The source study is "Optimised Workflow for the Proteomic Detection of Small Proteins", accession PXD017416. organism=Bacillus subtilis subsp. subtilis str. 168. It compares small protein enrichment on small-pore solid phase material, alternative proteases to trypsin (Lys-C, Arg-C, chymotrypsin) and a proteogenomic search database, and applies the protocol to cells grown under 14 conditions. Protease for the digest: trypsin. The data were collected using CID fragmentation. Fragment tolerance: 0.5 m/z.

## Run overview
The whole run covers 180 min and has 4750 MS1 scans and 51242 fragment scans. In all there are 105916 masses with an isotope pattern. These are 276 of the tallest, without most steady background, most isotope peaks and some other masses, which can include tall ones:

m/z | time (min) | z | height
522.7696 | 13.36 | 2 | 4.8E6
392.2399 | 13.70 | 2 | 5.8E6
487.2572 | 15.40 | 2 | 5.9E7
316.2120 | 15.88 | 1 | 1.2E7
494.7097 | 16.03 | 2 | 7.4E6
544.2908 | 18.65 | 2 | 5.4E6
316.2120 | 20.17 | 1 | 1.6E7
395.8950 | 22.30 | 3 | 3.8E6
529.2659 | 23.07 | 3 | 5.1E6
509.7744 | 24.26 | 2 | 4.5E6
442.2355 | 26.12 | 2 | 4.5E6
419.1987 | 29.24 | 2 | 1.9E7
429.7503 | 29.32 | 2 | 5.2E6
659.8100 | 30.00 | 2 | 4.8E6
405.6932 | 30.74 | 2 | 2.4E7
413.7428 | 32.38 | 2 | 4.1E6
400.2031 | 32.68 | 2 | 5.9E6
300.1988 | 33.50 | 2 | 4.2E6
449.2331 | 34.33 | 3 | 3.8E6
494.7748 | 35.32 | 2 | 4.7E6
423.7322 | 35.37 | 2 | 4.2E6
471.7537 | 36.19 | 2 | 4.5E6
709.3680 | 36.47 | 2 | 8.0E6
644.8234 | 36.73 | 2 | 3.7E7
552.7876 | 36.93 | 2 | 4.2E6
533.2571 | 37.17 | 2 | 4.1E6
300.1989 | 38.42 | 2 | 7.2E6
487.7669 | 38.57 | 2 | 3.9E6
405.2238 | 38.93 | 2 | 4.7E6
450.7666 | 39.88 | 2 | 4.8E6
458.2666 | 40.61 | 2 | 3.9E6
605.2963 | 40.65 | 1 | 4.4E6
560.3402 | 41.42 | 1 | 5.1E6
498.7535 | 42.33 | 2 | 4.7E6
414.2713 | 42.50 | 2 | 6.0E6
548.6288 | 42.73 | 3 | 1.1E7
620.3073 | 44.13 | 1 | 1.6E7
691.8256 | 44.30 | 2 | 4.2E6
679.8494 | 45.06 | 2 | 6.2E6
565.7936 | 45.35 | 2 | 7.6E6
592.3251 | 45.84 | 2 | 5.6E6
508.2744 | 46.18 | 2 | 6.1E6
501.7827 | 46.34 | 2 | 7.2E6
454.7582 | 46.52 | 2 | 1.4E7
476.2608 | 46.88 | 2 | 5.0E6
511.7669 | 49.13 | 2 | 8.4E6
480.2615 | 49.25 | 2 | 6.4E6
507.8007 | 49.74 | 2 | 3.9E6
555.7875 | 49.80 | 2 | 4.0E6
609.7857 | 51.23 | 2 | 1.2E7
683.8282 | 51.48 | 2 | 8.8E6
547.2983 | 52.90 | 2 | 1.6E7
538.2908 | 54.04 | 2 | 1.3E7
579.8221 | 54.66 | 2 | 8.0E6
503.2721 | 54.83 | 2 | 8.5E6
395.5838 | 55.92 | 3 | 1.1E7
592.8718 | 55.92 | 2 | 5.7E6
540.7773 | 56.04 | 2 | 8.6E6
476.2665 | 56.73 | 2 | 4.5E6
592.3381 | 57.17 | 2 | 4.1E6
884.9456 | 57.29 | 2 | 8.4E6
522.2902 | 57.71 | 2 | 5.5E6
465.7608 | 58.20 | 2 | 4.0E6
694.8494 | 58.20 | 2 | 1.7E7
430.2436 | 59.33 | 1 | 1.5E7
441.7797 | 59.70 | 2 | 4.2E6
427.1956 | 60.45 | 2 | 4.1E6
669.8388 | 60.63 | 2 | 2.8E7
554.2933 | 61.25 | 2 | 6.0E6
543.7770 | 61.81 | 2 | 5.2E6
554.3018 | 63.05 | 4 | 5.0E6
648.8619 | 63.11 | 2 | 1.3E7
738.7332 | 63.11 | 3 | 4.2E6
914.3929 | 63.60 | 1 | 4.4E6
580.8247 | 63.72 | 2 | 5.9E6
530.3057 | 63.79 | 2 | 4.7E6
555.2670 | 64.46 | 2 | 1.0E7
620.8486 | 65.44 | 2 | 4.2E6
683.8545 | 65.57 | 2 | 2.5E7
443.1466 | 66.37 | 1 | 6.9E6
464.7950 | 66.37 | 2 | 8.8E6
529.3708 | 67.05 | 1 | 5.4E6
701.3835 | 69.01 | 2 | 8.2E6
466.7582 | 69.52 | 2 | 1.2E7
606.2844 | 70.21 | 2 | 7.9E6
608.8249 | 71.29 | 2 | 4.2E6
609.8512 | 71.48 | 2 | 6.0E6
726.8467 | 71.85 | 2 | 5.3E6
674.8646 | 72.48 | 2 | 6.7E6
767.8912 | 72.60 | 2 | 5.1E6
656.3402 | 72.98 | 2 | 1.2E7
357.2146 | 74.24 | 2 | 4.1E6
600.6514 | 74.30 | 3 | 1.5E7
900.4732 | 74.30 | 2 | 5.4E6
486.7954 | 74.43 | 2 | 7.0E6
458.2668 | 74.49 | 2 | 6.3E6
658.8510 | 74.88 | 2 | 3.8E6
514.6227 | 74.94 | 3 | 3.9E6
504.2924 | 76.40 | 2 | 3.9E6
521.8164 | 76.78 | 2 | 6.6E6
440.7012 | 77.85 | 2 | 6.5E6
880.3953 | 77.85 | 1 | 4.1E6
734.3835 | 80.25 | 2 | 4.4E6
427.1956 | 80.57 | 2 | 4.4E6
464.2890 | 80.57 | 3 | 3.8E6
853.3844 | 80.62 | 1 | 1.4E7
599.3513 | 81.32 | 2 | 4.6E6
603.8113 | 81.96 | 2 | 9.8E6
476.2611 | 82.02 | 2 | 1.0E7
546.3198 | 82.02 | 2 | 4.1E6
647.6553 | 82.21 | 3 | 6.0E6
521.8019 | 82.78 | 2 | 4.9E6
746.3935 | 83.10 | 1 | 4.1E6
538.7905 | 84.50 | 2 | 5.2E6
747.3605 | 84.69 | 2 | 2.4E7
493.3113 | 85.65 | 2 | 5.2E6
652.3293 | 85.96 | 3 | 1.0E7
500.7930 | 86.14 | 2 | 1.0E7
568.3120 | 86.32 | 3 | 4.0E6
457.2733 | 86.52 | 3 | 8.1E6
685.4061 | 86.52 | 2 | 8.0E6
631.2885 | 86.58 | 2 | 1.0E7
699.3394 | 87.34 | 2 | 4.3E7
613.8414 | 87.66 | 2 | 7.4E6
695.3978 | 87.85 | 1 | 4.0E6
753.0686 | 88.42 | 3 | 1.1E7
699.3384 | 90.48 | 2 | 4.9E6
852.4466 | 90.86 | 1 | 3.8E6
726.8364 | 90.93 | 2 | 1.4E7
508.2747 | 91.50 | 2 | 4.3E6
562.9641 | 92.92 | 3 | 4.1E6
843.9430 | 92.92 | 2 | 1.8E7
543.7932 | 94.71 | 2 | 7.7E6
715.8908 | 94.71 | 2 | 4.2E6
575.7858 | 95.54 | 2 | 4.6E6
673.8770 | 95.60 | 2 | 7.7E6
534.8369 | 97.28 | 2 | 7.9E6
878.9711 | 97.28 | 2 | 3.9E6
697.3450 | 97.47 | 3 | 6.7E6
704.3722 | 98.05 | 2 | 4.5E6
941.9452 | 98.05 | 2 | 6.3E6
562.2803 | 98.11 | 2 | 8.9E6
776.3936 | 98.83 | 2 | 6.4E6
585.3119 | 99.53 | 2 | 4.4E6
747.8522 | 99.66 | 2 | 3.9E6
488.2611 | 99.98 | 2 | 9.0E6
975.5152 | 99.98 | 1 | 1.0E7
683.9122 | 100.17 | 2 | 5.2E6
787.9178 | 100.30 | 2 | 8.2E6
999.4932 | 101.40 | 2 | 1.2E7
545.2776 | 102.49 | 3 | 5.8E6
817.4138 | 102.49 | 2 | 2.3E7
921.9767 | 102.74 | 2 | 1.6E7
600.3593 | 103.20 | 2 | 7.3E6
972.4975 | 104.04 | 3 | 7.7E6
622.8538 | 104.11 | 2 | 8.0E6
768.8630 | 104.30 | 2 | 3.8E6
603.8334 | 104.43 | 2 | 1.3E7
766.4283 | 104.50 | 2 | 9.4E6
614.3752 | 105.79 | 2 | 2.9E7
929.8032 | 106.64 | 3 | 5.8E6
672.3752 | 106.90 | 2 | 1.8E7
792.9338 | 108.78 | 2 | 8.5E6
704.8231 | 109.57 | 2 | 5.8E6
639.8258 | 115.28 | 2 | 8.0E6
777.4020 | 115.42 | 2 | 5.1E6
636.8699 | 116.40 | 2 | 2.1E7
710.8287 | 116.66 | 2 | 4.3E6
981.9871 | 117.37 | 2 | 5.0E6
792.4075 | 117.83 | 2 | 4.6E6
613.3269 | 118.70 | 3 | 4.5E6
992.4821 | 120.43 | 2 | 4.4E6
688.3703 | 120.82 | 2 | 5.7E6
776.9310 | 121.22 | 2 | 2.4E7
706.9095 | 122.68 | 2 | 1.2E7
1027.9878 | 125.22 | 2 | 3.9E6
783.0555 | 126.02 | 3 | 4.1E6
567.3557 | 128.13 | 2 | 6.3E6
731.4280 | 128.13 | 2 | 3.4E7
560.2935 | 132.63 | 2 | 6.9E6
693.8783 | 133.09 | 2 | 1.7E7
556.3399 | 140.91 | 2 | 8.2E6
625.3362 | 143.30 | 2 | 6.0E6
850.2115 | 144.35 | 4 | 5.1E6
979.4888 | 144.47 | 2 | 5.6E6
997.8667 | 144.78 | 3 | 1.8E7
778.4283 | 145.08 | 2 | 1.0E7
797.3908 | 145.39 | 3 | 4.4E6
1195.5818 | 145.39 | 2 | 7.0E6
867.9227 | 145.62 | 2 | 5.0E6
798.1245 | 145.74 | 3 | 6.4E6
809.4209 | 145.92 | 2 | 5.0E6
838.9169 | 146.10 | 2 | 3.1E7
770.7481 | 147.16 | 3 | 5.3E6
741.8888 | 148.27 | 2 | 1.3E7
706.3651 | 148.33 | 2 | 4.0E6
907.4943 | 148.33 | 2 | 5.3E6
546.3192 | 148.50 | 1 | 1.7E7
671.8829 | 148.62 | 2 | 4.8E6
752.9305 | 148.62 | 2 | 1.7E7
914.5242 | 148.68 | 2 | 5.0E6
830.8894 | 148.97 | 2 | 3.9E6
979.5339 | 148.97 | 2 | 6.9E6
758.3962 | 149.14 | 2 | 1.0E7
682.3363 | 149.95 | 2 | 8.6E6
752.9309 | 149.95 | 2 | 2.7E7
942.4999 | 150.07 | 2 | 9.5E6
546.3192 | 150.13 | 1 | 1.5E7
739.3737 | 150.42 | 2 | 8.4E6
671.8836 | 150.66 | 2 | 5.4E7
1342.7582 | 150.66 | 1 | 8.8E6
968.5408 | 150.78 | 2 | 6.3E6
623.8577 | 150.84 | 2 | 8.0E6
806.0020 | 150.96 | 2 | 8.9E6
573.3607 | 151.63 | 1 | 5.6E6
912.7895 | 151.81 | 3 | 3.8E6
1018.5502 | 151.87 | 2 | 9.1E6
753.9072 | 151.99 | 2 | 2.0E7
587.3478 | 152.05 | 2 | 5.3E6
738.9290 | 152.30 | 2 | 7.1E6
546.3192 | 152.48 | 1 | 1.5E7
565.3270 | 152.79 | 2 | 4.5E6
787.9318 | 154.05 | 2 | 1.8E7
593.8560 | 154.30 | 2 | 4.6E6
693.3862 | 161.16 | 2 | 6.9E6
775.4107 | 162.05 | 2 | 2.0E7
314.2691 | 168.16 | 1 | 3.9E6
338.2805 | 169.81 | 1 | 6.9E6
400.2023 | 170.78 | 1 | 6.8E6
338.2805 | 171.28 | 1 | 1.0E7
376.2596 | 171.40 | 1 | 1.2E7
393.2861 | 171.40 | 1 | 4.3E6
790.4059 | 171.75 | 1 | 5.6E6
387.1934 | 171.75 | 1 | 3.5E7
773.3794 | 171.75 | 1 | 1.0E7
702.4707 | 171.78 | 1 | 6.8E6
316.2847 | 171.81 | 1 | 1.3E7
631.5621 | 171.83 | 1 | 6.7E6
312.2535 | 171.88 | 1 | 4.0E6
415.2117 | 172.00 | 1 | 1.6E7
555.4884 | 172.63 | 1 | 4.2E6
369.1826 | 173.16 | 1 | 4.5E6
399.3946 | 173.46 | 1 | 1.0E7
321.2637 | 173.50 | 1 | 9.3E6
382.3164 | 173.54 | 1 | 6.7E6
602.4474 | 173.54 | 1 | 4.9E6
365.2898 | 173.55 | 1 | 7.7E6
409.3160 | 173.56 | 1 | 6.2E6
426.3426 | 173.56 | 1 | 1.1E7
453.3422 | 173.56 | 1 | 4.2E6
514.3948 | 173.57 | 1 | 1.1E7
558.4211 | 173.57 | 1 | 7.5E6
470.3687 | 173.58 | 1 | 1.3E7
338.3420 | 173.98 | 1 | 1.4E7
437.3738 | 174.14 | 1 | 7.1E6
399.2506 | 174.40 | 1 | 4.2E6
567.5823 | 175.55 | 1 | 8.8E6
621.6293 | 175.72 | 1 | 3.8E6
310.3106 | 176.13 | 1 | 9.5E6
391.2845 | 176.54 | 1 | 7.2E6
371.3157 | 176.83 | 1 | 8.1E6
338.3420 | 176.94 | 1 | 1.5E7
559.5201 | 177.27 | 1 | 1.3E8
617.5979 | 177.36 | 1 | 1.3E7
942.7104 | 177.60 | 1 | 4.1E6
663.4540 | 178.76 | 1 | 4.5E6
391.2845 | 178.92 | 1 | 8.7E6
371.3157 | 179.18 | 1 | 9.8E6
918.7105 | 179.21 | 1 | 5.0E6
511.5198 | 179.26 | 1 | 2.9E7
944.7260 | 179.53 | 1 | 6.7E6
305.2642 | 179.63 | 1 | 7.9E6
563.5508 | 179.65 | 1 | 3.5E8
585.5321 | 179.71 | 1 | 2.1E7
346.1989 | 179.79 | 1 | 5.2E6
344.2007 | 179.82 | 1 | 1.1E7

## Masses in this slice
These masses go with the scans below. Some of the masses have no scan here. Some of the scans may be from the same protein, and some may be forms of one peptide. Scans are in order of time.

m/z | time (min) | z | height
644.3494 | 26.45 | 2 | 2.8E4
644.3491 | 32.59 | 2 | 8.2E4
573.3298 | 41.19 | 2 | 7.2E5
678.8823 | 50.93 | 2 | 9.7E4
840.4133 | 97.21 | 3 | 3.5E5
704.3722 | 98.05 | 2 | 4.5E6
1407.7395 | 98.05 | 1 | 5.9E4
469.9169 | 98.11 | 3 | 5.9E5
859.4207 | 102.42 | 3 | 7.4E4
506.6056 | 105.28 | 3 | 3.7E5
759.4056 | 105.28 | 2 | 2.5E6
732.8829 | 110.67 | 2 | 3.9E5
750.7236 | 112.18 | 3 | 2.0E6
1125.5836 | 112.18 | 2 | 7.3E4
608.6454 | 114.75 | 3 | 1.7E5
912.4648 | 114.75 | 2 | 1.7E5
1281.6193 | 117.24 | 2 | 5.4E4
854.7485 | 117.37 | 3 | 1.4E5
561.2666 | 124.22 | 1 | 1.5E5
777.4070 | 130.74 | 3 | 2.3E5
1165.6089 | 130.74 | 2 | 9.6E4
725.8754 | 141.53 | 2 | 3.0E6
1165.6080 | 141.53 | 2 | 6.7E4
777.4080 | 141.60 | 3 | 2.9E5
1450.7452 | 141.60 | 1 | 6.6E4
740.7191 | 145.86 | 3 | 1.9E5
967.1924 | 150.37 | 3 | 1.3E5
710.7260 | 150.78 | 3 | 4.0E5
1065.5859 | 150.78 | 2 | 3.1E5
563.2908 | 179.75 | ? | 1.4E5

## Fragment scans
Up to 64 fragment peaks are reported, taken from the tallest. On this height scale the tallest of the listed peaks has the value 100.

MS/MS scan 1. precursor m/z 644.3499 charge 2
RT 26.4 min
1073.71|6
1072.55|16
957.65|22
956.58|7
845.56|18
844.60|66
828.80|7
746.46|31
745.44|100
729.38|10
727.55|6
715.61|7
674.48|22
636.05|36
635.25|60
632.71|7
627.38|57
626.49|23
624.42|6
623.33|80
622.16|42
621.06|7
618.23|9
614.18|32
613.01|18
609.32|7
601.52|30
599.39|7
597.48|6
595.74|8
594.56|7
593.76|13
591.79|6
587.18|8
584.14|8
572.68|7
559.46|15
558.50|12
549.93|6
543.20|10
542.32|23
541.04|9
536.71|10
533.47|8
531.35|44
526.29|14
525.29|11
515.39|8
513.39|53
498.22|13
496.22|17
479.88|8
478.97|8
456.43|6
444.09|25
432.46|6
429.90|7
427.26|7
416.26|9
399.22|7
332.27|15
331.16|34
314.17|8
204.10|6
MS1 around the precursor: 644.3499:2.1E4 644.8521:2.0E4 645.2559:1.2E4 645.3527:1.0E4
First choice: TNDLVADQVK[Carbamidomethyl]K (tentative); else TNDLVADQVKK[Carbamidomethyl] (doubtful)
Positional isomers that this scan does not fully resolve.
Protein: Triosephosphate isomerase (tpiA, P27876), if the peptide is right
Matched peaks (best match): y4 559.46 | y5 674.48 | y6 745.44 | y7 844.60 | y8 957.65 | y9 1072.55 | y9^2+ 536.71 | y10^2+ 593.76 | b3 331.16 | b4 444.09 | b6 614.18 | b7 729.38 | b9 956.58 | y4-NH3 542.32 | y6-H2O 727.55 | b4-NH3 427.26 | b5-H2O 525.29 | b5-NH3 526.29 | b6-NH3 597.48 | a4 416.26 | precursor-H2O^2+ 635.25 | y6 M+1 746.46 | y7 M+1 845.56 | y9 M+1 1073.71

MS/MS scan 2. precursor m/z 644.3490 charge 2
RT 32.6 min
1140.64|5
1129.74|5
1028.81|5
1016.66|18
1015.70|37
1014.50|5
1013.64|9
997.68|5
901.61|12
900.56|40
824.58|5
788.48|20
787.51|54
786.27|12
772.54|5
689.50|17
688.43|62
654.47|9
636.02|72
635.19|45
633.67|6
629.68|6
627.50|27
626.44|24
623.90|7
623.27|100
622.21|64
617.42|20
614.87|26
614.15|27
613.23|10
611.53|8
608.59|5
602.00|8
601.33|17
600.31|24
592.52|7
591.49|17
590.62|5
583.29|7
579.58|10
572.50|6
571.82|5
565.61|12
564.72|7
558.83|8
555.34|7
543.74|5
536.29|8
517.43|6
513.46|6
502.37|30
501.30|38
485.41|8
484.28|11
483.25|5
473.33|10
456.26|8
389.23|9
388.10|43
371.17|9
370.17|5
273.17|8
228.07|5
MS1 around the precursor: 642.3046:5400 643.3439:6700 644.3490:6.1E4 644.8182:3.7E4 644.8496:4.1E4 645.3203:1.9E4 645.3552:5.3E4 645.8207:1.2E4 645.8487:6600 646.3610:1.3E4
First choice: [Carbamidomethyl]-TNDLVADQVKK (leaning)
Protein: Triosephosphate isomerase (tpiA, P27876), if the peptide is right
Matched peaks: y4 502.37 | y5 617.42 | y6 688.43 | y7 787.51 | y8 900.56 | y9 1015.70 | y10 1129.74 | y10^2+ 565.61 | b2 273.17 | b3 388.10 | b4 501.30 | b5 600.31 | b7 786.27 | b9 1013.64 | y9-H2O 997.68 | b3-H2O 370.17 | b3-NH3 371.17 | b4-H2O 483.25 | b4-NH3 484.28 | b5-NH3 583.29 | a4 473.33 | precursor-H2O^2+ 635.19 | b3 M+1 389.23 | y6 M+1 689.50 | y7 M+1 788.48 | y8 M+1 901.61 | b9 M+1 1014.50 | y9 M+1 1016.66

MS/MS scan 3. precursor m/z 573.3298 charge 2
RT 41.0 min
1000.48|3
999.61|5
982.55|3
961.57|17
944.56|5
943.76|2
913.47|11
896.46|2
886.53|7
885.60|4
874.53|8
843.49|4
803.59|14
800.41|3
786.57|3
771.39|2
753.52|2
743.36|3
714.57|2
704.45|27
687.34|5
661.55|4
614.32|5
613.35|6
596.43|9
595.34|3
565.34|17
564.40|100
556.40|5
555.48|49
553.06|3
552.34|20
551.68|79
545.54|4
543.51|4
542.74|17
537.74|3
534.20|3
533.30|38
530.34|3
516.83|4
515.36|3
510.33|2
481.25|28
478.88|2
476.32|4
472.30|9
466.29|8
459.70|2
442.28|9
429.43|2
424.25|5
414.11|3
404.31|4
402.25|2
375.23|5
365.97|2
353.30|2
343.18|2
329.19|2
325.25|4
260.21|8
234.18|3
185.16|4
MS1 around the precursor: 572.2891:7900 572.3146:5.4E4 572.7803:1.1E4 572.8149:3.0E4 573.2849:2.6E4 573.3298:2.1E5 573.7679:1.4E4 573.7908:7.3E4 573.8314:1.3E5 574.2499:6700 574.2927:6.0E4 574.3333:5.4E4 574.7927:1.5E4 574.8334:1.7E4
First choice: LASAVK[Carbamyl]GTDLK (fairly confident)
Protein: Triosephosphate isomerase (tpiA, P27876)
Matched peaks: y2 260.21 | y3 375.23 | y4 476.32 | y5 533.30 | y6 704.45 | y7 803.59 | y7^2+ 402.25 | y8 874.53 | y9 961.57 | y9^2+ 481.25 | y10^2+ 516.83 | b2 185.16 | b4 343.18 | b5 442.28 | b6 613.35 | b8 771.39 | b9 886.53 | b10 999.61 | y5-H2O 515.36 | y6-NH3 687.34 | y9-NH3 944.56 | y9-H2O^2+ 472.30 | b4-H2O 325.25 | b5-H2O 424.25 | b6-H2O 595.34 | b6-NH3 596.43 | b8-H2O 753.52 | b10-NH3 982.55 | precursor-H2O^2+ 564.40 | y5 M+1 534.20 | b10 M+1 1000.48

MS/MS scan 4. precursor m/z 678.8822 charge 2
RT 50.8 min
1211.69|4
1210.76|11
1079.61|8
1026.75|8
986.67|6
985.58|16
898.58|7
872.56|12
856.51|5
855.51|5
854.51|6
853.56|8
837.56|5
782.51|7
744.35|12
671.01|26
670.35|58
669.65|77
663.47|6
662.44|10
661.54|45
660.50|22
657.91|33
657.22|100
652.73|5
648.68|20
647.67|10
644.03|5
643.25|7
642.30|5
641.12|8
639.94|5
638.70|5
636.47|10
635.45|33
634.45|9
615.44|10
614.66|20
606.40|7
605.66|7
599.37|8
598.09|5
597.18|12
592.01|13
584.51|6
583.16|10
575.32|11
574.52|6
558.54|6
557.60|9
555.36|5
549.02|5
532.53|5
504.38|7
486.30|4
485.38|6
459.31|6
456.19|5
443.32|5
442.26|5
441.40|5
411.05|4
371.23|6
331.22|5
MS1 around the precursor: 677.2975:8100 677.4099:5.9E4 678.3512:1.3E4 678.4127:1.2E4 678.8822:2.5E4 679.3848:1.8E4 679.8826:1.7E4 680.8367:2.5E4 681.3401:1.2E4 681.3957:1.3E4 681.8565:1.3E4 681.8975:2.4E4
First choice: [Carbamyl]-MRKPIIAGNWK (leaning)
Protein: Triosephosphate isomerase (tpiA, P27876), if the peptide is right
Matched peaks: y4 504.38 | y5 575.32 | y8 898.58 | y9 1026.75 | y10^2+ 592.01 | b2 331.22 | b3 459.31 | b6 782.51 | b7 853.56 | b10 1210.76 | b3-H2O 441.40 | precursor-H2O^2+ 670.35 | b10 M+1 1211.69

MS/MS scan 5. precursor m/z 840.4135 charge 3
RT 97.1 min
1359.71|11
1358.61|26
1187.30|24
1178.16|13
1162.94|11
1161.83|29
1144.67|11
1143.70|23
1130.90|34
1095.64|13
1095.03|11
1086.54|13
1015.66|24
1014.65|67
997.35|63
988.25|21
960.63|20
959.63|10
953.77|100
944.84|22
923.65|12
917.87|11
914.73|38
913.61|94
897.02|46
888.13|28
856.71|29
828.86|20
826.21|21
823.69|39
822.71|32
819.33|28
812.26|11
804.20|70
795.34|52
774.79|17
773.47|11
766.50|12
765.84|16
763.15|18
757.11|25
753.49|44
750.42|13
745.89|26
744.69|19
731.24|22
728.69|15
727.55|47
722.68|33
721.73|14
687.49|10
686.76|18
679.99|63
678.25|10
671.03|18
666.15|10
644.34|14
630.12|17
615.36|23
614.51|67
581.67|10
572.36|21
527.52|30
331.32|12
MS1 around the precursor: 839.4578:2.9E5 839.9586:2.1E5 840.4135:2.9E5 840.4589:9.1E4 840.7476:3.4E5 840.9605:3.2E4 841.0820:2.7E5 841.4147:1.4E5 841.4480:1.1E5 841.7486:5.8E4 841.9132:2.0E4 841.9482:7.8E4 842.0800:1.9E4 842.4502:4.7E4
First choice: VGAQNMHFEESGAFTGEISPVALK (confident)
Protein: Triosephosphate isomerase (tpiA, P27876)
Matched peaks: y3 331.32 | y5 527.52 | y6 614.51 | y7 727.55 | y8 856.71 | y9 913.61 | y11 1161.83 | y11^2+ 581.67 | b10^2+ 572.36 | b12^2+ 644.34 | b13 1358.61 | b13^2+ 679.99 | b15^2+ 804.20 | b17^2+ 897.02 | b18^2+ 953.77 | b19^2+ 997.35 | b21^2+ 1095.03 | b22^2+ 1130.90 | b23^2+ 1187.30 | b13-H2O^2+ 671.03 | b16-H2O^2+ 823.69 | b17-H2O^2+ 888.13 | b19-H2O^2+ 988.25 | b23-H2O^2+ 1178.16 | b14-H2O^2+ or y15-H2O^2+ 744.69 | y15^2+ or b14^2+ 753.49 | y10 or b9 1014.65 | b10 or y11-H2O 1143.70 | y6 M+1 615.36 | y7 M+1 728.69 | y9 M+1 914.73 | y11 M+1 1162.94 | b13 M+1 1359.71

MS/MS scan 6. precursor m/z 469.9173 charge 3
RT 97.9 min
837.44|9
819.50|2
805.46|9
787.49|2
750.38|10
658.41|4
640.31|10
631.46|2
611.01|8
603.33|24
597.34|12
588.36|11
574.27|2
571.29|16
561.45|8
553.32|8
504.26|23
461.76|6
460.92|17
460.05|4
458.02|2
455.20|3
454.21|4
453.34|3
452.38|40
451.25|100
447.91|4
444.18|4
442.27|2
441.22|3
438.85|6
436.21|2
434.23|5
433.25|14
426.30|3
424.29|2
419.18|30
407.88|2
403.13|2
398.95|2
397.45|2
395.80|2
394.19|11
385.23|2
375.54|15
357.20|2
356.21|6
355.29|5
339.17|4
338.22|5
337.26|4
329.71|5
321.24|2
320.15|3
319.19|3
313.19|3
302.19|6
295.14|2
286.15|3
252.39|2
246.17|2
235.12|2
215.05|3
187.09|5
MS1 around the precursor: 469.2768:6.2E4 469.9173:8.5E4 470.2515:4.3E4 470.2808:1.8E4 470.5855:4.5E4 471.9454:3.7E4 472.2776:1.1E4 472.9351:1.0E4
First choice: TLGEAVSFVEEVK (confident)
Protein: Triosephosphate isomerase (tpiA, P27876)
Matched peaks: y2 246.17 | y4 504.26 | y5 603.33 | y6 750.38 | y6^2+ 375.54 | y7 837.44 | y7^2+ 419.18 | y11^2+ 597.34 | b2 215.05 | b6 571.29 | b6^2+ 286.15 | b7 658.41 | b7^2+ 329.71 | b8 805.46 | y11-H2O^2+ 588.36 | b5-H2O 454.21 | b6-H2O 553.32 | b7-H2O 640.31 | b8-H2O^2+ 394.19

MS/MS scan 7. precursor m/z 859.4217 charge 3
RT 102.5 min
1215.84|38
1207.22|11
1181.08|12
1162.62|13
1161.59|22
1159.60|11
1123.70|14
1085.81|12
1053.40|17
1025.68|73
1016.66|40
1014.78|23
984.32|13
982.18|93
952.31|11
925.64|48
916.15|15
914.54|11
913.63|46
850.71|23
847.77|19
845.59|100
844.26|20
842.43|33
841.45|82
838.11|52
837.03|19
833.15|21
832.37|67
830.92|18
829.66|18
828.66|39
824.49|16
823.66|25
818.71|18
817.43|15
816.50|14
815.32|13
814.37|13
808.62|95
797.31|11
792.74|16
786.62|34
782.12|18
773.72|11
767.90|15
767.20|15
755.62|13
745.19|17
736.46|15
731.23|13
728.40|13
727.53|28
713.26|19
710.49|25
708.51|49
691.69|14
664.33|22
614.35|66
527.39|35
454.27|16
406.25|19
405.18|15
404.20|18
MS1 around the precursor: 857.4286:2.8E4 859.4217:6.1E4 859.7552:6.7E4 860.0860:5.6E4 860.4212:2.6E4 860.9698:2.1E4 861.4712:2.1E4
First choice: [Carbamidomethyl]-VGAQNMHFEESGAFTGEISPVALK (doubtful); else VGAQNMH[Carbamidomethyl]FEESGAFTGEISPVALK (doubtful)
Positional isomers that this scan does not fully resolve.
Protein: Triosephosphate isomerase (tpiA, P27876), if the peptide is right
Matched peaks (best match): y6 614.35 | y7 727.53 | y9 913.63 | y10 1014.78 | y11 1161.59 | b13^2+ 708.51 | b14^2+ 782.12 | b15^2+ 832.37 | b17^2+ 925.64 | b18^2+ 982.18 | b21^2+ 1123.70 | b23^2+ 1215.84 | y7-NH3 710.49 | y5 or b5 527.39 | b19-H2O^2+ or y19-H2O^2+ 1016.66 | y19^2+ or b19^2+ 1025.68 | y7 M+1 728.40 | y9 M+1 914.54 | y11 M+1 1162.62

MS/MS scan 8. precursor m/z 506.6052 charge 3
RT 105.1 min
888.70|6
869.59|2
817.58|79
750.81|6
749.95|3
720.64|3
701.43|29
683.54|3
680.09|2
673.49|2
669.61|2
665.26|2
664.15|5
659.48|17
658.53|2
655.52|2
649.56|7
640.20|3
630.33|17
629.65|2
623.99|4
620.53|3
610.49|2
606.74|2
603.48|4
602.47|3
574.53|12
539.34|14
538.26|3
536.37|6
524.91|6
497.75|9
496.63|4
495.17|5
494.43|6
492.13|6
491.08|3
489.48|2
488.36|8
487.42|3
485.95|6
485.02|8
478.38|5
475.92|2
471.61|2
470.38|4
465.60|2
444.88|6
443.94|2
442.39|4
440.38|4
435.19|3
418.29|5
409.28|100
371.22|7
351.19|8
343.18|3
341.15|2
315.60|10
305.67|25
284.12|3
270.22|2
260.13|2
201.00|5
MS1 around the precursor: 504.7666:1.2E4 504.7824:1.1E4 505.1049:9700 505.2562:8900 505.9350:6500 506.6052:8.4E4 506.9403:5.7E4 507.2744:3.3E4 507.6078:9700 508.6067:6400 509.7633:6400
First choice: AEAVVC[Carbamidomethyl]APALFLEK (confident)
Protein: Triosephosphate isomerase (tpiA, P27876)
Matched peaks: y4 536.37 | y5 649.56 | y7 817.58 | y7^2+ 409.28 | y8 888.70 | y8^2+ 444.88 | y9^2+ 524.91 | y10^2+ 574.53 | y11^2+ 623.99 | y12^2+ 659.48 | b5 470.38 | b6 630.33 | b7 701.43 | b9 869.59

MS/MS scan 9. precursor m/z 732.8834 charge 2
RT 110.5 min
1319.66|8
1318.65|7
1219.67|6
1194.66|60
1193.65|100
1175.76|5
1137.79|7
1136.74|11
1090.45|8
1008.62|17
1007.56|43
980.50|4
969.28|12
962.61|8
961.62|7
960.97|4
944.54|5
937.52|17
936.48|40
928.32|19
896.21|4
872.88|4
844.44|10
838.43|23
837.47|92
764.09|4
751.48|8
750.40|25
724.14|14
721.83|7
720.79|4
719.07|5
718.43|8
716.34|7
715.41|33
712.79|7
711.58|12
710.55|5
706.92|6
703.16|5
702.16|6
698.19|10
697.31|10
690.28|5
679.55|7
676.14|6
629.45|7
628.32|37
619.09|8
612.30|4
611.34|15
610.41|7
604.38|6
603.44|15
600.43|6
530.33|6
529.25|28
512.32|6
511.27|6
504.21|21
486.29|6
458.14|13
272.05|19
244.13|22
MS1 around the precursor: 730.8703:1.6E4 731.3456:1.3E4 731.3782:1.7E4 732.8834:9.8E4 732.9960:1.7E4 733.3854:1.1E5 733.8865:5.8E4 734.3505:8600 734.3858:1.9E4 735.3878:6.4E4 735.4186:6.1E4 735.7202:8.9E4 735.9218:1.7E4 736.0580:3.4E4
Against scan 6, the neutral mass is about 57.02 Da heavier. Recurring here: scan 6's y4, y5, y6 and y7. Shifted by that mass: scan 6's b2 to 272.05, b6 to 628.32, b7 to 715.41.
First choice: [Carbamidomethyl]-TLGEAVSFVEEVK (tentative)
Protein: Triosephosphate isomerase (tpiA, P27876), if the peptide is right
Matched peaks: y4 504.21 | y5 603.44 | y6 750.40 | y7 837.47 | y8 936.48 | y9 1007.56 | y10 1136.74 | y11 1193.65 | b2 272.05 | b4 458.14 | b5 529.25 | b6 628.32 | b7 715.41 | b9 961.62 | b10 1090.45 | b11 1219.67 | b12 1318.65 | y4-H2O 486.29 | b5-H2O 511.27 | b6-H2O 610.41 | b6-NH3 611.34 | b7-H2O 697.31 | b8-H2O 844.44 | a2 244.13 | a6 600.43 | precursor-H2O^2+ 724.14 | b5 M+1 530.33 | y5 M+1 604.38 | b6-NH3 M+1 612.30 | b6 M+1 629.45 | b7 M+1 716.34 | y6 M+1 751.48 | y7 M+1 838.43 | y8 M+1 937.52 | y9 M+1 1008.62 | y10 M+1 1137.79 | y11 M+1 1194.66 | b12 M+1 1319.66

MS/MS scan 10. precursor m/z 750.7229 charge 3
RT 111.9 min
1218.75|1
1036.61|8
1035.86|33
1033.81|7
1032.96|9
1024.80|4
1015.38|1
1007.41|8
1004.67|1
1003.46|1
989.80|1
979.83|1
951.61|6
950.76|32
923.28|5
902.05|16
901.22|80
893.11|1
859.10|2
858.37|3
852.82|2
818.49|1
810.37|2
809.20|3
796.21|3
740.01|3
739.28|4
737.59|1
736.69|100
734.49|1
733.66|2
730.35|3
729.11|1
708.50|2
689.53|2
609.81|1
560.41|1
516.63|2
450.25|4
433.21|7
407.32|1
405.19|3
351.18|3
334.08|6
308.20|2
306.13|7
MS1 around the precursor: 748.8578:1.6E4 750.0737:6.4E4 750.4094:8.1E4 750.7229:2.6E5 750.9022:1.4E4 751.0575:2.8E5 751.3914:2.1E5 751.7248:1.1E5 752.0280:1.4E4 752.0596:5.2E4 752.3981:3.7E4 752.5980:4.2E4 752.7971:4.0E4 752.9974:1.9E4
First choice: [Carbamyl]-HGIVPIIC[Carbamidomethyl]VGETLEEREAGK (fairly confident)
Protein: Triosephosphate isomerase (tpiA, P27876)
Matched peaks: y14^2+ 796.21 | y16^2+ 901.22 | y17^2+ 950.76 | y18^2+ 1007.41 | y19^2+ 1035.86 | b3 351.18 | b4 450.25 | b9 or y9 1032.96

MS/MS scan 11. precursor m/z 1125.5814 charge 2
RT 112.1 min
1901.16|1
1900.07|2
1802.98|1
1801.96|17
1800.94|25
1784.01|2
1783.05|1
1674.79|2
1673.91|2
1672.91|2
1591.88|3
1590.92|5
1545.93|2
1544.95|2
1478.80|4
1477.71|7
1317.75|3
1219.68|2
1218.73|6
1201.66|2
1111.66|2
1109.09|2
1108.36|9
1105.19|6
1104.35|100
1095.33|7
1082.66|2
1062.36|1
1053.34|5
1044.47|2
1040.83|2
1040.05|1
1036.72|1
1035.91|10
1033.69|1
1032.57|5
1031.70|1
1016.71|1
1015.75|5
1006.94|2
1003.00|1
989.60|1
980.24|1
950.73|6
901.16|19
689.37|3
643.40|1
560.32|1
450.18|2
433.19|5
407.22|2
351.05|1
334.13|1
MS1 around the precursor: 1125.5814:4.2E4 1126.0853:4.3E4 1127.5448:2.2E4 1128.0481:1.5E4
The same neutral mass as scan 10, at another charge and at about the same time. Shared peaks include that scan's b4, y16^2+, y17^2+ and y19^2+.
First choice: [Carbamyl]-HGIVPIIC[Carbamidomethyl]VGETLEEREAGK (fairly confident)
Protein: Triosephosphate isomerase (tpiA, P27876)
Matched peaks: y5 560.32 | y6 689.37 | y12 1317.75 | y13 1477.71 | y14 1590.92 | y16 1800.94 | y16^2+ 901.16 | y17^2+ 950.73 | y19^2+ 1035.91 | b4 450.18 | b4-NH3 433.19 | b15-H2O 1672.91 | y13 M+1 1478.80 | y14 M+1 1591.88 | b15-H2O M+1 1673.91 | y16 M+1 1801.96

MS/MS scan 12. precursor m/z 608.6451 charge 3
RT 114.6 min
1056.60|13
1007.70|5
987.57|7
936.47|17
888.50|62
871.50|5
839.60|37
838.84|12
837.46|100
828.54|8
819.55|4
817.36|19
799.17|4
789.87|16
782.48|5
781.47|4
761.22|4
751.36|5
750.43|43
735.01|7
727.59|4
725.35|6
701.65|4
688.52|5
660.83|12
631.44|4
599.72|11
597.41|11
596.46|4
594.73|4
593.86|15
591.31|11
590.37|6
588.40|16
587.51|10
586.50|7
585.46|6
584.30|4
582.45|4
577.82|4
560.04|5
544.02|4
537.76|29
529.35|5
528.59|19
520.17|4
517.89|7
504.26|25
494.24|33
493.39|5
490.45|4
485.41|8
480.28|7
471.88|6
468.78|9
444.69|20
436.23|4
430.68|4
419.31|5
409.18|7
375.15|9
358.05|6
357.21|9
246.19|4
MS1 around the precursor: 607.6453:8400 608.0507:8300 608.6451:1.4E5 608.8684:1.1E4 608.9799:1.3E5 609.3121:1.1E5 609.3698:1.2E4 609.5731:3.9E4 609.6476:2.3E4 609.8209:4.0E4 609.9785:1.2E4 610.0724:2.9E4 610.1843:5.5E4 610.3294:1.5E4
Compared with scan 6, this peptide measures about 416.18 Da heavier. Shared peaks include that scan's y2, y4, y6, y7, y7^2+ and y11^2+. Shifted by that mass, divided by the ion's charge: scan 6's b2 to 631.44 (b5 here), b6 to 987.57 (b9 here), b6^2+ to 494.24 (b9^2+ here), b7^2+ to 537.76 (b10^2+ here).
First choice: [Carbamyl]-MNKTLGEAVSFVEEVK (leaning); else MNK[Carbamyl]TLGEAVSFVEEVK (doubtful)
Positional isomers that this scan does not fully resolve.
Protein: Triosephosphate isomerase (tpiA, P27876)
Matched peaks (best match): y2 246.19 | y3 375.15 | y4 504.26 | y6 750.43 | y7 837.46 | y7^2+ 419.31 | y8 936.47 | y8^2+ 468.78 | y11^2+ 597.41 | b5 631.44 | b7 817.36 | b7^2+ 409.18 | b8 888.50 | b8^2+ 444.69 | b9 987.57 | b9^2+ 494.24 | b10^2+ 537.76 | b12^2+ 660.83 | b13^2+ 725.35 | b14^2+ 789.87 | b15^2+ 839.60 | y3-H2O 357.21 | y11-H2O^2+ 588.40 | b9-H2O^2+ 485.41 | b10-H2O 1056.60 | y6 M+1 751.36

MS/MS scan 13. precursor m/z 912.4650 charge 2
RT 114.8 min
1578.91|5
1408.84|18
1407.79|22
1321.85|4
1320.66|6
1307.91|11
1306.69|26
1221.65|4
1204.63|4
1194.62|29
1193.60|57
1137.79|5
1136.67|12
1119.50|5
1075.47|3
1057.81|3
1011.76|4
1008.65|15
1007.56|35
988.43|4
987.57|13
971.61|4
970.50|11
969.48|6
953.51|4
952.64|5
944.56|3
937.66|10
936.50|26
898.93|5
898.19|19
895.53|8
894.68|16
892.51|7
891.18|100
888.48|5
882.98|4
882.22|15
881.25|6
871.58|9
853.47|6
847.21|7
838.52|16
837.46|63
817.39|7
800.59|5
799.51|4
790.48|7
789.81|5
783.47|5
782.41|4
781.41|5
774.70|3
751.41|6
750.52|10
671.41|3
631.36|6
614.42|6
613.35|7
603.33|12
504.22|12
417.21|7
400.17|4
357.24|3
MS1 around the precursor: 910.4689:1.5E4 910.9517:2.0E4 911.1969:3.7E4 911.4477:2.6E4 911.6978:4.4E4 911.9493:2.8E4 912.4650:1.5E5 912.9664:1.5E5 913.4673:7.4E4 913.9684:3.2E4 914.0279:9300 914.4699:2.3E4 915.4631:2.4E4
Relative to scan 6, this peptide measures about 416.19 Da heavier. Shared peaks include scan 6's y4, y5, y6 and y7. Moved by the same mass: scan 6's b2 to 631.36 (b5 here), b6 to 987.57 (b9 here), b8 to 1221.65 (b11 here).
First choice: MNK[Carbamyl]TLGEAVSFVEEVK (fairly confident)
Protein: Triosephosphate isomerase (tpiA, P27876)
Matched peaks: y4 504.22 | y5 603.33 | y6 750.52 | y7 837.46 | y8 936.50 | y9 1007.56 | y10 1136.67 | y11 1193.60 | y12 1306.69 | y13 1407.79 | y15^2+ 847.21 | b3 417.21 | b5 631.36 | b7 817.39 | b8 888.48 | b9 987.57 | b11 1221.65 | b12 1320.66 | y3-H2O 357.24 | y10-NH3 1119.50 | b3-NH3 400.17 | b5-H2O 613.35 | b6-NH3 671.41 | b7-H2O 799.51 | b9-H2O 969.48 | b9-NH3 970.50 | b11-NH3 1204.63 | y6 M+1 751.41 | y7 M+1 838.52 | y8 M+1 937.66 | b9-NH3 M+1 971.61 | b9 M+1 988.43 | y9 M+1 1008.65 | y10 M+1 1137.79 | y11 M+1 1194.62 | b12 M+1 1321.85 | y13 M+1 1408.84

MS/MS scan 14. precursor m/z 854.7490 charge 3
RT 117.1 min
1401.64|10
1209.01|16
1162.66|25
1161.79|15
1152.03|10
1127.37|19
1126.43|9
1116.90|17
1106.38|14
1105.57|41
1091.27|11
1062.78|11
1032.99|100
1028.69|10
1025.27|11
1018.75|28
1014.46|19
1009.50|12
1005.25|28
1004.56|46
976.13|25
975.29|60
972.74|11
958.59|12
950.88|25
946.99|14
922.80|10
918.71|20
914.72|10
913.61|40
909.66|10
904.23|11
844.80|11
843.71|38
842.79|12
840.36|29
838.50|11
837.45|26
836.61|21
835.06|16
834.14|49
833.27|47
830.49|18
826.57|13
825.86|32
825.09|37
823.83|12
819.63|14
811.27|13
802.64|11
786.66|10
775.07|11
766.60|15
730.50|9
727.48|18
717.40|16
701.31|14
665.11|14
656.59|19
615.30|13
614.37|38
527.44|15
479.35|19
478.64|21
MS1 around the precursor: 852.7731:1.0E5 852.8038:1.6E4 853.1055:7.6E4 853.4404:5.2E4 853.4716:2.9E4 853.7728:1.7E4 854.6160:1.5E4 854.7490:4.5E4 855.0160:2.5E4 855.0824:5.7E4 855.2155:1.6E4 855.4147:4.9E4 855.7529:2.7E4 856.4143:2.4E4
First choice: unassigned

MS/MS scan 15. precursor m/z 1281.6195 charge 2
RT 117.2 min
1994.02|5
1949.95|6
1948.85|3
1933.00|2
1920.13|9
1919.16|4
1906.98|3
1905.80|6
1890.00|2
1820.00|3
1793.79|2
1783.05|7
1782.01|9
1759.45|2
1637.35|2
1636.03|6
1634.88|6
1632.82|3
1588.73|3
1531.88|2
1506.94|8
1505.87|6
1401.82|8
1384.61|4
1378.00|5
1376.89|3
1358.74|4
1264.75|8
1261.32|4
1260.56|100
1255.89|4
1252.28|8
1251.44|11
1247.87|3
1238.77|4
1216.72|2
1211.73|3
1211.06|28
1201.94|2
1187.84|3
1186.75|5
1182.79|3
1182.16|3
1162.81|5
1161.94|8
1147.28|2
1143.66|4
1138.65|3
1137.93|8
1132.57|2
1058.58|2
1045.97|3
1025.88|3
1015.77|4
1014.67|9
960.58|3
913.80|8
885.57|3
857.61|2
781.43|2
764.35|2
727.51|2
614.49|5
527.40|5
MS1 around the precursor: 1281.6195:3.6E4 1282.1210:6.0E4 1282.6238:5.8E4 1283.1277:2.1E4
Relative to scan 5, the neutral mass is about 43.01 Da heavier. Recurring here: that scan's y5, y6, y7, y9 and y11. Shifted by that mass: that scan's b13 to 1401.82.
First choice: [Carbamyl]-VGAQNMHFEESGAFTGEISPVALK (fairly confident)
Protein: Triosephosphate isomerase (tpiA, P27876)
Matched peaks: y5 527.40 | y6 614.49 | y7 727.51 | y9 913.80 | y10 1014.67 | y11 1161.94 | y14 1376.89 | y15 1505.87 | y16 1634.88 | y17 1782.01 | y18 1919.16 | y22^2+ 1182.16 | y23^2+ 1211.06 | b7 781.43 | b10 1186.75 | b13 1401.82 | b18 1948.85 | y14-H2O 1358.74 | b7-NH3 764.35 | b13-NH3 1384.61 | b14-NH3 1531.88 | b15-NH3 1632.82 | y10 M+1 1015.77 | y11 M+1 1162.81 | b10 M+1 1187.84 | y16 M+1 1636.03 | y17 M+1 1783.05

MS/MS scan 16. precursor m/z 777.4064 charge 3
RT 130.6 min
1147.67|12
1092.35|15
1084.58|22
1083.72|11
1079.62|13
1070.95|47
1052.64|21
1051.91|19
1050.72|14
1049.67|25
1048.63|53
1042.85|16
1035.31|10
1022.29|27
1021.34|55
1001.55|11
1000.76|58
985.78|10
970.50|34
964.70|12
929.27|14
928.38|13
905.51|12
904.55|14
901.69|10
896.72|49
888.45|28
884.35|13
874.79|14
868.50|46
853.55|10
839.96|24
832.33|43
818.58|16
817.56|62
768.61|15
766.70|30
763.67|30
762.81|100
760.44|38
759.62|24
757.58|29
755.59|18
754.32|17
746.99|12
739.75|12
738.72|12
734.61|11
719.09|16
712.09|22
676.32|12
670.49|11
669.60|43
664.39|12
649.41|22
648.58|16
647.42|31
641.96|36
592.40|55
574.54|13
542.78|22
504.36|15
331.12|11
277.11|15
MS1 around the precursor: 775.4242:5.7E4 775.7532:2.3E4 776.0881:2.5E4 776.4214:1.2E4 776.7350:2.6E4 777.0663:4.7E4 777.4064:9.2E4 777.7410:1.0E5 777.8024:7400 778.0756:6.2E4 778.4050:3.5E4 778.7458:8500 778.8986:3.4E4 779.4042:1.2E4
First choice: [Carbamyl]-SSIPAADKAEAVVC[Carbamidomethyl]APALFLEK (doubtful)
Protein: Triosephosphate isomerase (tpiA, P27876), if the peptide is right
Matched peaks: y5 649.41 | y7 817.56 | y8 888.45 | y9 1048.63 | y10 1147.67 | y10^2+ 574.54 | y14^2+ 759.62 | y19^2+ 1000.76 | b3 331.12 | b9 884.35 | b11 1084.58 | b11^2+ 542.78 | b12^2+ 592.40 | b13^2+ 641.96 | b15^2+ 757.58 | b21-H2O^2+ 1083.72 | y7 M+1 818.58 | y9 M+1 1049.67

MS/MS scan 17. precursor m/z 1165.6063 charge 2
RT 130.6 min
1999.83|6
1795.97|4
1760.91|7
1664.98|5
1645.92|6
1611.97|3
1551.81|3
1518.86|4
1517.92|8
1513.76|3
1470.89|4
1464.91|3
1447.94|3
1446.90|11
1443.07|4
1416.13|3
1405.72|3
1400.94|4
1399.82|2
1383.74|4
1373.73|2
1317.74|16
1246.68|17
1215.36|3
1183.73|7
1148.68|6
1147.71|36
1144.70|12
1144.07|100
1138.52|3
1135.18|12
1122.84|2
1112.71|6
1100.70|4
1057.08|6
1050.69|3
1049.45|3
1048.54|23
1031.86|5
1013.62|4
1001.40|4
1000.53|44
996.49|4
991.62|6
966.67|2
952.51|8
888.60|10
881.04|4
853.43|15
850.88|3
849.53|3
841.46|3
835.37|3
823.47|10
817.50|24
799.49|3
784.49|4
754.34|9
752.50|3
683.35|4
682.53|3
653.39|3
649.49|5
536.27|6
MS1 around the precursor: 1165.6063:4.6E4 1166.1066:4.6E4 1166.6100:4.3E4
Compared with scan 8, the neutral mass is about 812.40 Da heavier. The peaks in common include scan 8's y4, y5, y7 and y8. Shifted by that mass: that scan's b7 to 1513.76 (b15 here).
First choice: [Carbamyl]-SSIPAADKAEAVVC[Carbamidomethyl]APALFLEK (fairly confident)
Protein: Triosephosphate isomerase (tpiA, P27876)
Matched peaks: y4 536.27 | y5 649.49 | y7 817.50 | y8 888.60 | y9 1048.54 | y10 1147.71 | y11 1246.68 | y12 1317.74 | y13 1446.90 | y14 1517.92 | y15 1645.92 | y15^2+ 823.47 | y16 1760.91 | y16^2+ 881.04 | y19^2+ 1000.53 | y20^2+ 1057.08 | y21^2+ 1100.70 | b10 1013.62 | b12 1183.73 | b15 1513.76 | y7-H2O 799.49 | b10-NH3 996.49 | y9 M+1 1049.45 | y10 M+1 1148.68 | y13 M+1 1447.94 | y14 M+1 1518.86

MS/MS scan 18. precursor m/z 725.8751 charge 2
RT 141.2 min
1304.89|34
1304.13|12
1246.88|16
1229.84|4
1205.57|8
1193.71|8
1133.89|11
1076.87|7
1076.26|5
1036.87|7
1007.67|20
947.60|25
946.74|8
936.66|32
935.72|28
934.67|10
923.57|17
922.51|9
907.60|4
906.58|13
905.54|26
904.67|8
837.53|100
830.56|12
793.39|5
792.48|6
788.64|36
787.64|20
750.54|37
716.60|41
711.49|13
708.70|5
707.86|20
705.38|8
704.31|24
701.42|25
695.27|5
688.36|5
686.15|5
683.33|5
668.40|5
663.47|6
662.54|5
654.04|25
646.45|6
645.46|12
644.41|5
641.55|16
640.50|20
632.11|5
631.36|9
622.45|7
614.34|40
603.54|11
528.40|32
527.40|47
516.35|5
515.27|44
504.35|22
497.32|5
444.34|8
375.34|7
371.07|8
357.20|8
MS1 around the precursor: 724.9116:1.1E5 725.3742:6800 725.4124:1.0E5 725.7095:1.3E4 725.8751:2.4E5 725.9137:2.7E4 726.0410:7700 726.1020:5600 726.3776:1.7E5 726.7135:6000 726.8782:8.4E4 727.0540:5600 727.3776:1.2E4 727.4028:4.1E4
Relative to scan 6, the neutral mass is about 43.01 Da heavier. Recurring here: that scan's y4, y5, y6 and y7. Shifted by that mass: that scan's b6 to 614.34, b7 to 701.42.
First choice: [Carbamyl]-TLGEAVSFVEEVK (fairly confident)
Protein: Triosephosphate isomerase (tpiA, P27876)
Matched peaks: y3 375.34 | y4 504.35 | y5 603.54 | y6 750.54 | y7 837.53 | y8 936.66 | y9 1007.67 | y11 1193.71 | y12^2+ 654.04 | b4 444.34 | b5 515.27 | b6 614.34 | b7 701.42 | b9 947.60 | b11 1205.57 | b12 1304.89 | b5-H2O 497.32 | b8-H2O 830.56 | precursor-H2O^2+ 716.60 | b5 M+1 516.35

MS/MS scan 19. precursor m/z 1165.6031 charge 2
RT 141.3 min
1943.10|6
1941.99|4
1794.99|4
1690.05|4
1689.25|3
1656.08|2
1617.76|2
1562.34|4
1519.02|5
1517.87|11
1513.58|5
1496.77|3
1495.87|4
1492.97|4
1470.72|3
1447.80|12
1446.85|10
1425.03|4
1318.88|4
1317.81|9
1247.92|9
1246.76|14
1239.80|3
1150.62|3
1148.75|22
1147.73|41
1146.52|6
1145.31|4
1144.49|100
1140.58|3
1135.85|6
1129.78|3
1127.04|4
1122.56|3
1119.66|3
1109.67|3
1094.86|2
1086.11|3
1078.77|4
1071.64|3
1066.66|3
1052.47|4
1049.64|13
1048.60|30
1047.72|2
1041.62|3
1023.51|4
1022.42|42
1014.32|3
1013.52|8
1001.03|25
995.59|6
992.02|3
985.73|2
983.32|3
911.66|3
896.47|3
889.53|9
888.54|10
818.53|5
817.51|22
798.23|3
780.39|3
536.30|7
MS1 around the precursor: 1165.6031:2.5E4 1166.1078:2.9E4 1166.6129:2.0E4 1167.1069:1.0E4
Same precursor as scan 17, but 11 min later. A modification may sit on another residue here, which would move the fragments between the two sites. The peaks in common include scan 17's y7, y8, y9, y10, y11, y12, y13 and y14.
First choice: SSIPAADK[Carbamyl]AEAVVC[Carbamidomethyl]APALFLEK (fairly confident)
Protein: Triosephosphate isomerase (tpiA, P27876)
Matched peaks: y4 536.30 | y7 817.51 | y8 888.54 | y9 1048.60 | y10 1147.73 | y11 1246.76 | y12 1317.81 | y13 1446.85 | y14 1517.87 | y19^2+ 1022.42 | y20^2+ 1078.77 | b10 1013.52 | b18 1794.99 | b19 1941.99 | b10-H2O 995.59 | b11-H2O 1066.66 | b15-H2O 1495.87 | y7 M+1 818.53 | b10 M+1 1014.32 | y9 M+1 1049.64 | y10 M+1 1148.75 | y11 M+1 1247.92 | y12 M+1 1318.88 | y14 M+1 1519.02

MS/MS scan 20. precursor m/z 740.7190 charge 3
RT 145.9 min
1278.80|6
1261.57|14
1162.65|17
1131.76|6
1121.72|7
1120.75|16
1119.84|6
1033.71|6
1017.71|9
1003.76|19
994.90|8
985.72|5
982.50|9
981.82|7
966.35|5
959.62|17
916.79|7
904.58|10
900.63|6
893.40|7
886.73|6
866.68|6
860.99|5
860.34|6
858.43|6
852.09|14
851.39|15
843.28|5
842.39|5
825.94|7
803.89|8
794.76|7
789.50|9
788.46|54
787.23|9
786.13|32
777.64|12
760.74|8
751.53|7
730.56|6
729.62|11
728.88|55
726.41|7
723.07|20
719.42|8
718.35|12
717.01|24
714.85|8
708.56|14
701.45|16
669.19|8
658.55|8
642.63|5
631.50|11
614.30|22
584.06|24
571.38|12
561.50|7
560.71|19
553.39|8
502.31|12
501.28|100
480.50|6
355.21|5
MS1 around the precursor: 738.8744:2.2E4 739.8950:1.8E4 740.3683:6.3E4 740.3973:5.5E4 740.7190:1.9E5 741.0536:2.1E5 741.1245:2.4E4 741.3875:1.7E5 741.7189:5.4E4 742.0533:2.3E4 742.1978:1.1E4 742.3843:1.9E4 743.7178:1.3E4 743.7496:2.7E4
Relative to scan 6, the neutral mass is about 812.41 Da heavier. The peaks in common include scan 6's b6 and b7. Shifted by that mass, divided by the ion's charge: scan 6's y11^2+ to 1003.76 (y19^2+ here).
First choice: TLGEAVSFVEEVK[Carbamyl]SSIPAADK (fairly confident)
Protein: Triosephosphate isomerase (tpiA, P27876)
Matched peaks: y5 501.28 | y6 614.30 | y7 701.45 | y8 788.46 | y9 959.62 | y9^2+ 480.50 | y13^2+ 708.56 | y16^3+ 584.06 | y19^2+ 1003.76 | b6 571.38 | b7 658.55 | b9 904.58 | b10 1033.71 | b11 1162.65 | b12 1261.57 | b12^2+ 631.50 | b13^2+ 717.01 | b14^2+ 760.74 | b15^2+ 803.89 | b6-H2O 553.39 | b14-H2O^2+ 751.53 | y5 M+1 502.31 | y8 M+1 789.50

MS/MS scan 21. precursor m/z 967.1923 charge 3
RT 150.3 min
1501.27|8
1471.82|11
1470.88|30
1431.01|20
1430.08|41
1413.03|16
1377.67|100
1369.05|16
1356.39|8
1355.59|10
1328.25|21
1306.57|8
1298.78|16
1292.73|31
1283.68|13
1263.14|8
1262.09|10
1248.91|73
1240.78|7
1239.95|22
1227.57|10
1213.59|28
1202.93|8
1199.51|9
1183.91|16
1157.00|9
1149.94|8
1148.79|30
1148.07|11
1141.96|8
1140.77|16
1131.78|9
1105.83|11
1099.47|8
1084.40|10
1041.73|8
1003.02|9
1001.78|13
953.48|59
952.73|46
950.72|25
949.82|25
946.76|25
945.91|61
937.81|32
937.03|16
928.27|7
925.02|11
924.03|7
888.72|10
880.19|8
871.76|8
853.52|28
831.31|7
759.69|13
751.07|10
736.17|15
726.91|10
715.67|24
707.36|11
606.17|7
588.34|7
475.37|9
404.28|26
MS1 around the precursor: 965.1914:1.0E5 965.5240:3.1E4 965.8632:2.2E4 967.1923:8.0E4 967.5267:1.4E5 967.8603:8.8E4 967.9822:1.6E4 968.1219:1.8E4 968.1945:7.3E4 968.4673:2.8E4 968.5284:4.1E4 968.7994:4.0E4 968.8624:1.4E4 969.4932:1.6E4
First choice: SSIPAADKAEAVVC[Carbamidomethyl]APALFLEK[Carbamyl]LASAVK (fairly confident)
Protein: Triosephosphate isomerase (tpiA, P27876)
Matched peaks: y4 404.28 | y5 475.37 | y6 588.34 | y7 759.69 | y8 888.72 | y9 1001.78 | y10 1148.79 | y11 1262.09 | y13 1430.08 | y13^2+ 715.67 | y14^2+ 751.07 | y15^2+ 831.31 | b11 1041.73 | b12 1140.77 | b15 1470.88 | b15^2+ 736.17 | b22^2+ 1157.00 | b23^2+ 1213.59 | b24^2+ 1248.91 | b27^2+ 1377.67 | y10-NH3 1131.78 | y13-NH3 1413.03 | b10-H2O 952.73 | b13 or b24-H2O^2+ 1239.95 | b12 M+1 1141.96 | y10 M+1 1149.94 | y11 M+1 1263.14 | y13 M+1 1431.01 | b15 M+1 1471.82

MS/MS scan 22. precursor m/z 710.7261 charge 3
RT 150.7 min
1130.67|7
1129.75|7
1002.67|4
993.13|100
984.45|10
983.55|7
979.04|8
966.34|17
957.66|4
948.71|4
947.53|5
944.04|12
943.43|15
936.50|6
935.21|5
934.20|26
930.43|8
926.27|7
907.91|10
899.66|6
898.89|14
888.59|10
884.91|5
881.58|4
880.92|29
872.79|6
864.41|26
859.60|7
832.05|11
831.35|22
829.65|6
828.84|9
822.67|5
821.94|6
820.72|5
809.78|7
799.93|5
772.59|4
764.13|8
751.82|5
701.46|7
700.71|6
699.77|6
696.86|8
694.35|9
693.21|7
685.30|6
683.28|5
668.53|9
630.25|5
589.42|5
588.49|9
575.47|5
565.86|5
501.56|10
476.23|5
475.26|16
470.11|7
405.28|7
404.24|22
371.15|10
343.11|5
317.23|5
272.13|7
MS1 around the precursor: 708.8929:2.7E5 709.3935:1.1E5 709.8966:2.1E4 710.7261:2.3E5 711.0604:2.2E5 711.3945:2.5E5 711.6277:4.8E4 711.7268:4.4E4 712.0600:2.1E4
Compared with scan 21, the neutral mass is about 769.40 Da lighter. Recurring here: scan 21's y4, y5, y6, y8 and y15^2+. Shifted by that mass, divided by the ion's charge: scan 21's b11 to 272.13 (b3 here), b12 to 371.15 (b4 here), b15 to 701.46 (b7 here), b23^2+ to 828.84 (b15^2+ here), b24^2+ to 864.41 (b16^2+ here).
First choice: AEAVVC[Carbamidomethyl]APALFLEK[Carbamyl]LASAVK (fairly confident)
Protein: Triosephosphate isomerase (tpiA, P27876)
Matched peaks: y3 317.23 | y4 404.24 | y5 475.26 | y6 588.49 | y8 888.59 | y15^2+ 831.35 | y16^2+ 880.92 | b3 272.13 | b4 371.15 | b6 630.25 | b7 701.46 | b15^2+ 828.84 | b16^2+ 864.41 | b17^2+ 907.91 | b18^2+ 943.43 | b7-H2O 683.28 | b18-H2O^2+ 934.20 | y4 M+1 405.28 | y5 M+1 476.23

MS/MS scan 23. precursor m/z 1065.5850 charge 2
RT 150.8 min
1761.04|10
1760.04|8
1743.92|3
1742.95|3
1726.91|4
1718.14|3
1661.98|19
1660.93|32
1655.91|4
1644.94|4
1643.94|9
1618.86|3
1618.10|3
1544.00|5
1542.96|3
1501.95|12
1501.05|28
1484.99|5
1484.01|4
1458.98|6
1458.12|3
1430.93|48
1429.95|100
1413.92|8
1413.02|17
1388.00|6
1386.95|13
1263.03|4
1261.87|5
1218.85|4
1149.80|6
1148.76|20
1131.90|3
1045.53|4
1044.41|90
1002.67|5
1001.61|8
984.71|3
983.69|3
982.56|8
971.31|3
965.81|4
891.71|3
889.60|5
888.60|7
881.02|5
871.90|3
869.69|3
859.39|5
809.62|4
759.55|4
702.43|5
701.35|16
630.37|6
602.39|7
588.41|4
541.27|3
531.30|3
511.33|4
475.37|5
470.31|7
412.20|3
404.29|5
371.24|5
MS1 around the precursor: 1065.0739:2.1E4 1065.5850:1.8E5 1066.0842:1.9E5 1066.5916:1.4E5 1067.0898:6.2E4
Same neutral mass as scan 22, at another charge and at about the same time. Shared peaks include scan 22's b4, b6, b7, y4, y5, y6 and y8.
First choice: AEAVVC[Carbamidomethyl]APALFLEK[Carbamyl]LASAVK (fairly confident)
Protein: Triosephosphate isomerase (tpiA, P27876)
Matched peaks: y4 404.29 | y5 475.37 | y6 588.41 | y7 759.55 | y8 888.60 | y9 1001.61 | y10 1148.76 | y11 1261.87 | y13 1429.95 | y14 1501.05 | y15 1660.93 | y16 1760.04 | y18^2+ 965.81 | b4 371.24 | b5 470.31 | b6 630.37 | b7 701.35 | b10 982.56 | b14 1542.96 | b15 1655.91 | b16 1726.91 | y13-NH3 1413.02 | y15-NH3 1643.94 | y16-NH3 1742.95 | a6 602.39 | b7 M+1 702.43 | y8 M+1 889.60 | y9 M+1 1002.67 | y10 M+1 1149.80 | y11 M+1 1263.03 | y13-NH3 M+1 1413.92 | y13 M+1 1430.93 | y14 M+1 1501.95 | y15-NH3 M+1 1644.94 | y15 M+1 1661.98 | y16-NH3 M+1 1743.92 | y16 M+1 1761.04

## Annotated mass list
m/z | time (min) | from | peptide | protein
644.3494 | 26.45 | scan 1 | TNDLVADQVK[Carbamidomethyl]K (uncertain) | tpiA, if the peptide is right
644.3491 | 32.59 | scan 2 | [Carbamidomethyl]-TNDLVADQVKK (uncertain) | tpiA, if the peptide is right
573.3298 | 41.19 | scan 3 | LASAVK[Carbamyl]GTDLK | tpiA
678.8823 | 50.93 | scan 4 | [Carbamyl]-MRKPIIAGNWK (uncertain) | tpiA, if the peptide is right
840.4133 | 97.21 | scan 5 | VGAQNMHFEESGAFTGEISPVALK | tpiA
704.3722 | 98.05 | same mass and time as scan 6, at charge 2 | TLGEAVSFVEEVK | tpiA
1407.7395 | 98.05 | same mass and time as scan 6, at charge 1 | TLGEAVSFVEEVK | tpiA
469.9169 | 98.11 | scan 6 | TLGEAVSFVEEVK | tpiA
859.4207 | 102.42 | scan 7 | [Carbamidomethyl]-VGAQNMHFEESGAFTGEISPVALK (only a guess) | tpiA, if the peptide is right
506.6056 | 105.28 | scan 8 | AEAVVC[Carbamidomethyl]APALFLEK | tpiA
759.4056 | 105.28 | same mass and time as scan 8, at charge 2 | AEAVVC[Carbamidomethyl]APALFLEK | tpiA
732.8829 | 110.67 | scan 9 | [Carbamidomethyl]-TLGEAVSFVEEVK (uncertain) | tpiA, if the peptide is right
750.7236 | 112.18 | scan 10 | [Carbamyl]-HGIVPIIC[Carbamidomethyl]VGETLEEREAGK | tpiA
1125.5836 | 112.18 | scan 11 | [Carbamyl]-HGIVPIIC[Carbamidomethyl]VGETLEEREAGK | tpiA
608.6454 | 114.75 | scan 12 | [Carbamyl]-MNKTLGEAVSFVEEVK (site uncertain) | tpiA
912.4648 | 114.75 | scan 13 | MNK[Carbamyl]TLGEAVSFVEEVK | tpiA
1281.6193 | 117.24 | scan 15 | [Carbamyl]-VGAQNMHFEESGAFTGEISPVALK | tpiA
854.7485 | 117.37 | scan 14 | no label | -
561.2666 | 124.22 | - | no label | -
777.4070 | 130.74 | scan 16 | [Carbamyl]-SSIPAADKAEAVVC[Carbamidomethyl]APALFLEK (only a guess) | tpiA, if the peptide is right
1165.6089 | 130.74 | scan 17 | [Carbamyl]-SSIPAADKAEAVVC[Carbamidomethyl]APALFLEK | tpiA
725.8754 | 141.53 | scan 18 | [Carbamyl]-TLGEAVSFVEEVK | tpiA
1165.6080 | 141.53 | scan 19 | SSIPAADK[Carbamyl]AEAVVC[Carbamidomethyl]APALFLEK | tpiA
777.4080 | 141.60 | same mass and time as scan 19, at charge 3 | SSIPAADK[Carbamyl]AEAVVC[Carbamidomethyl]APALFLEK | tpiA
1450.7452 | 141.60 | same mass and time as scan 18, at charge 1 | [Carbamyl]-TLGEAVSFVEEVK | tpiA
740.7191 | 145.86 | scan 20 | TLGEAVSFVEEVK[Carbamyl]SSIPAADK | tpiA
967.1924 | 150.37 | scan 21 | SSIPAADKAEAVVC[Carbamidomethyl]APALFLEK[Carbamyl]LASAVK | tpiA
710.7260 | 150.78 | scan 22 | AEAVVC[Carbamidomethyl]APALFLEK[Carbamyl]LASAVK | tpiA
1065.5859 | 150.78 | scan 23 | AEAVVC[Carbamidomethyl]APALFLEK[Carbamyl]LASAVK | tpiA
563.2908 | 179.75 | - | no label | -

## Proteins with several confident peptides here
- Scans 3, 5, 6, 8, 10, 11, 12, 13, 15, 17, 18, 19, 20, 21, 22 and 23: 10 peptides of Triosephosphate isomerase (tpiA, P27876). These scans cover residues 12-84 and 119-138 of its 253 residues. Scans 1, 2, 4, 7, 9 and 16 may belong here too.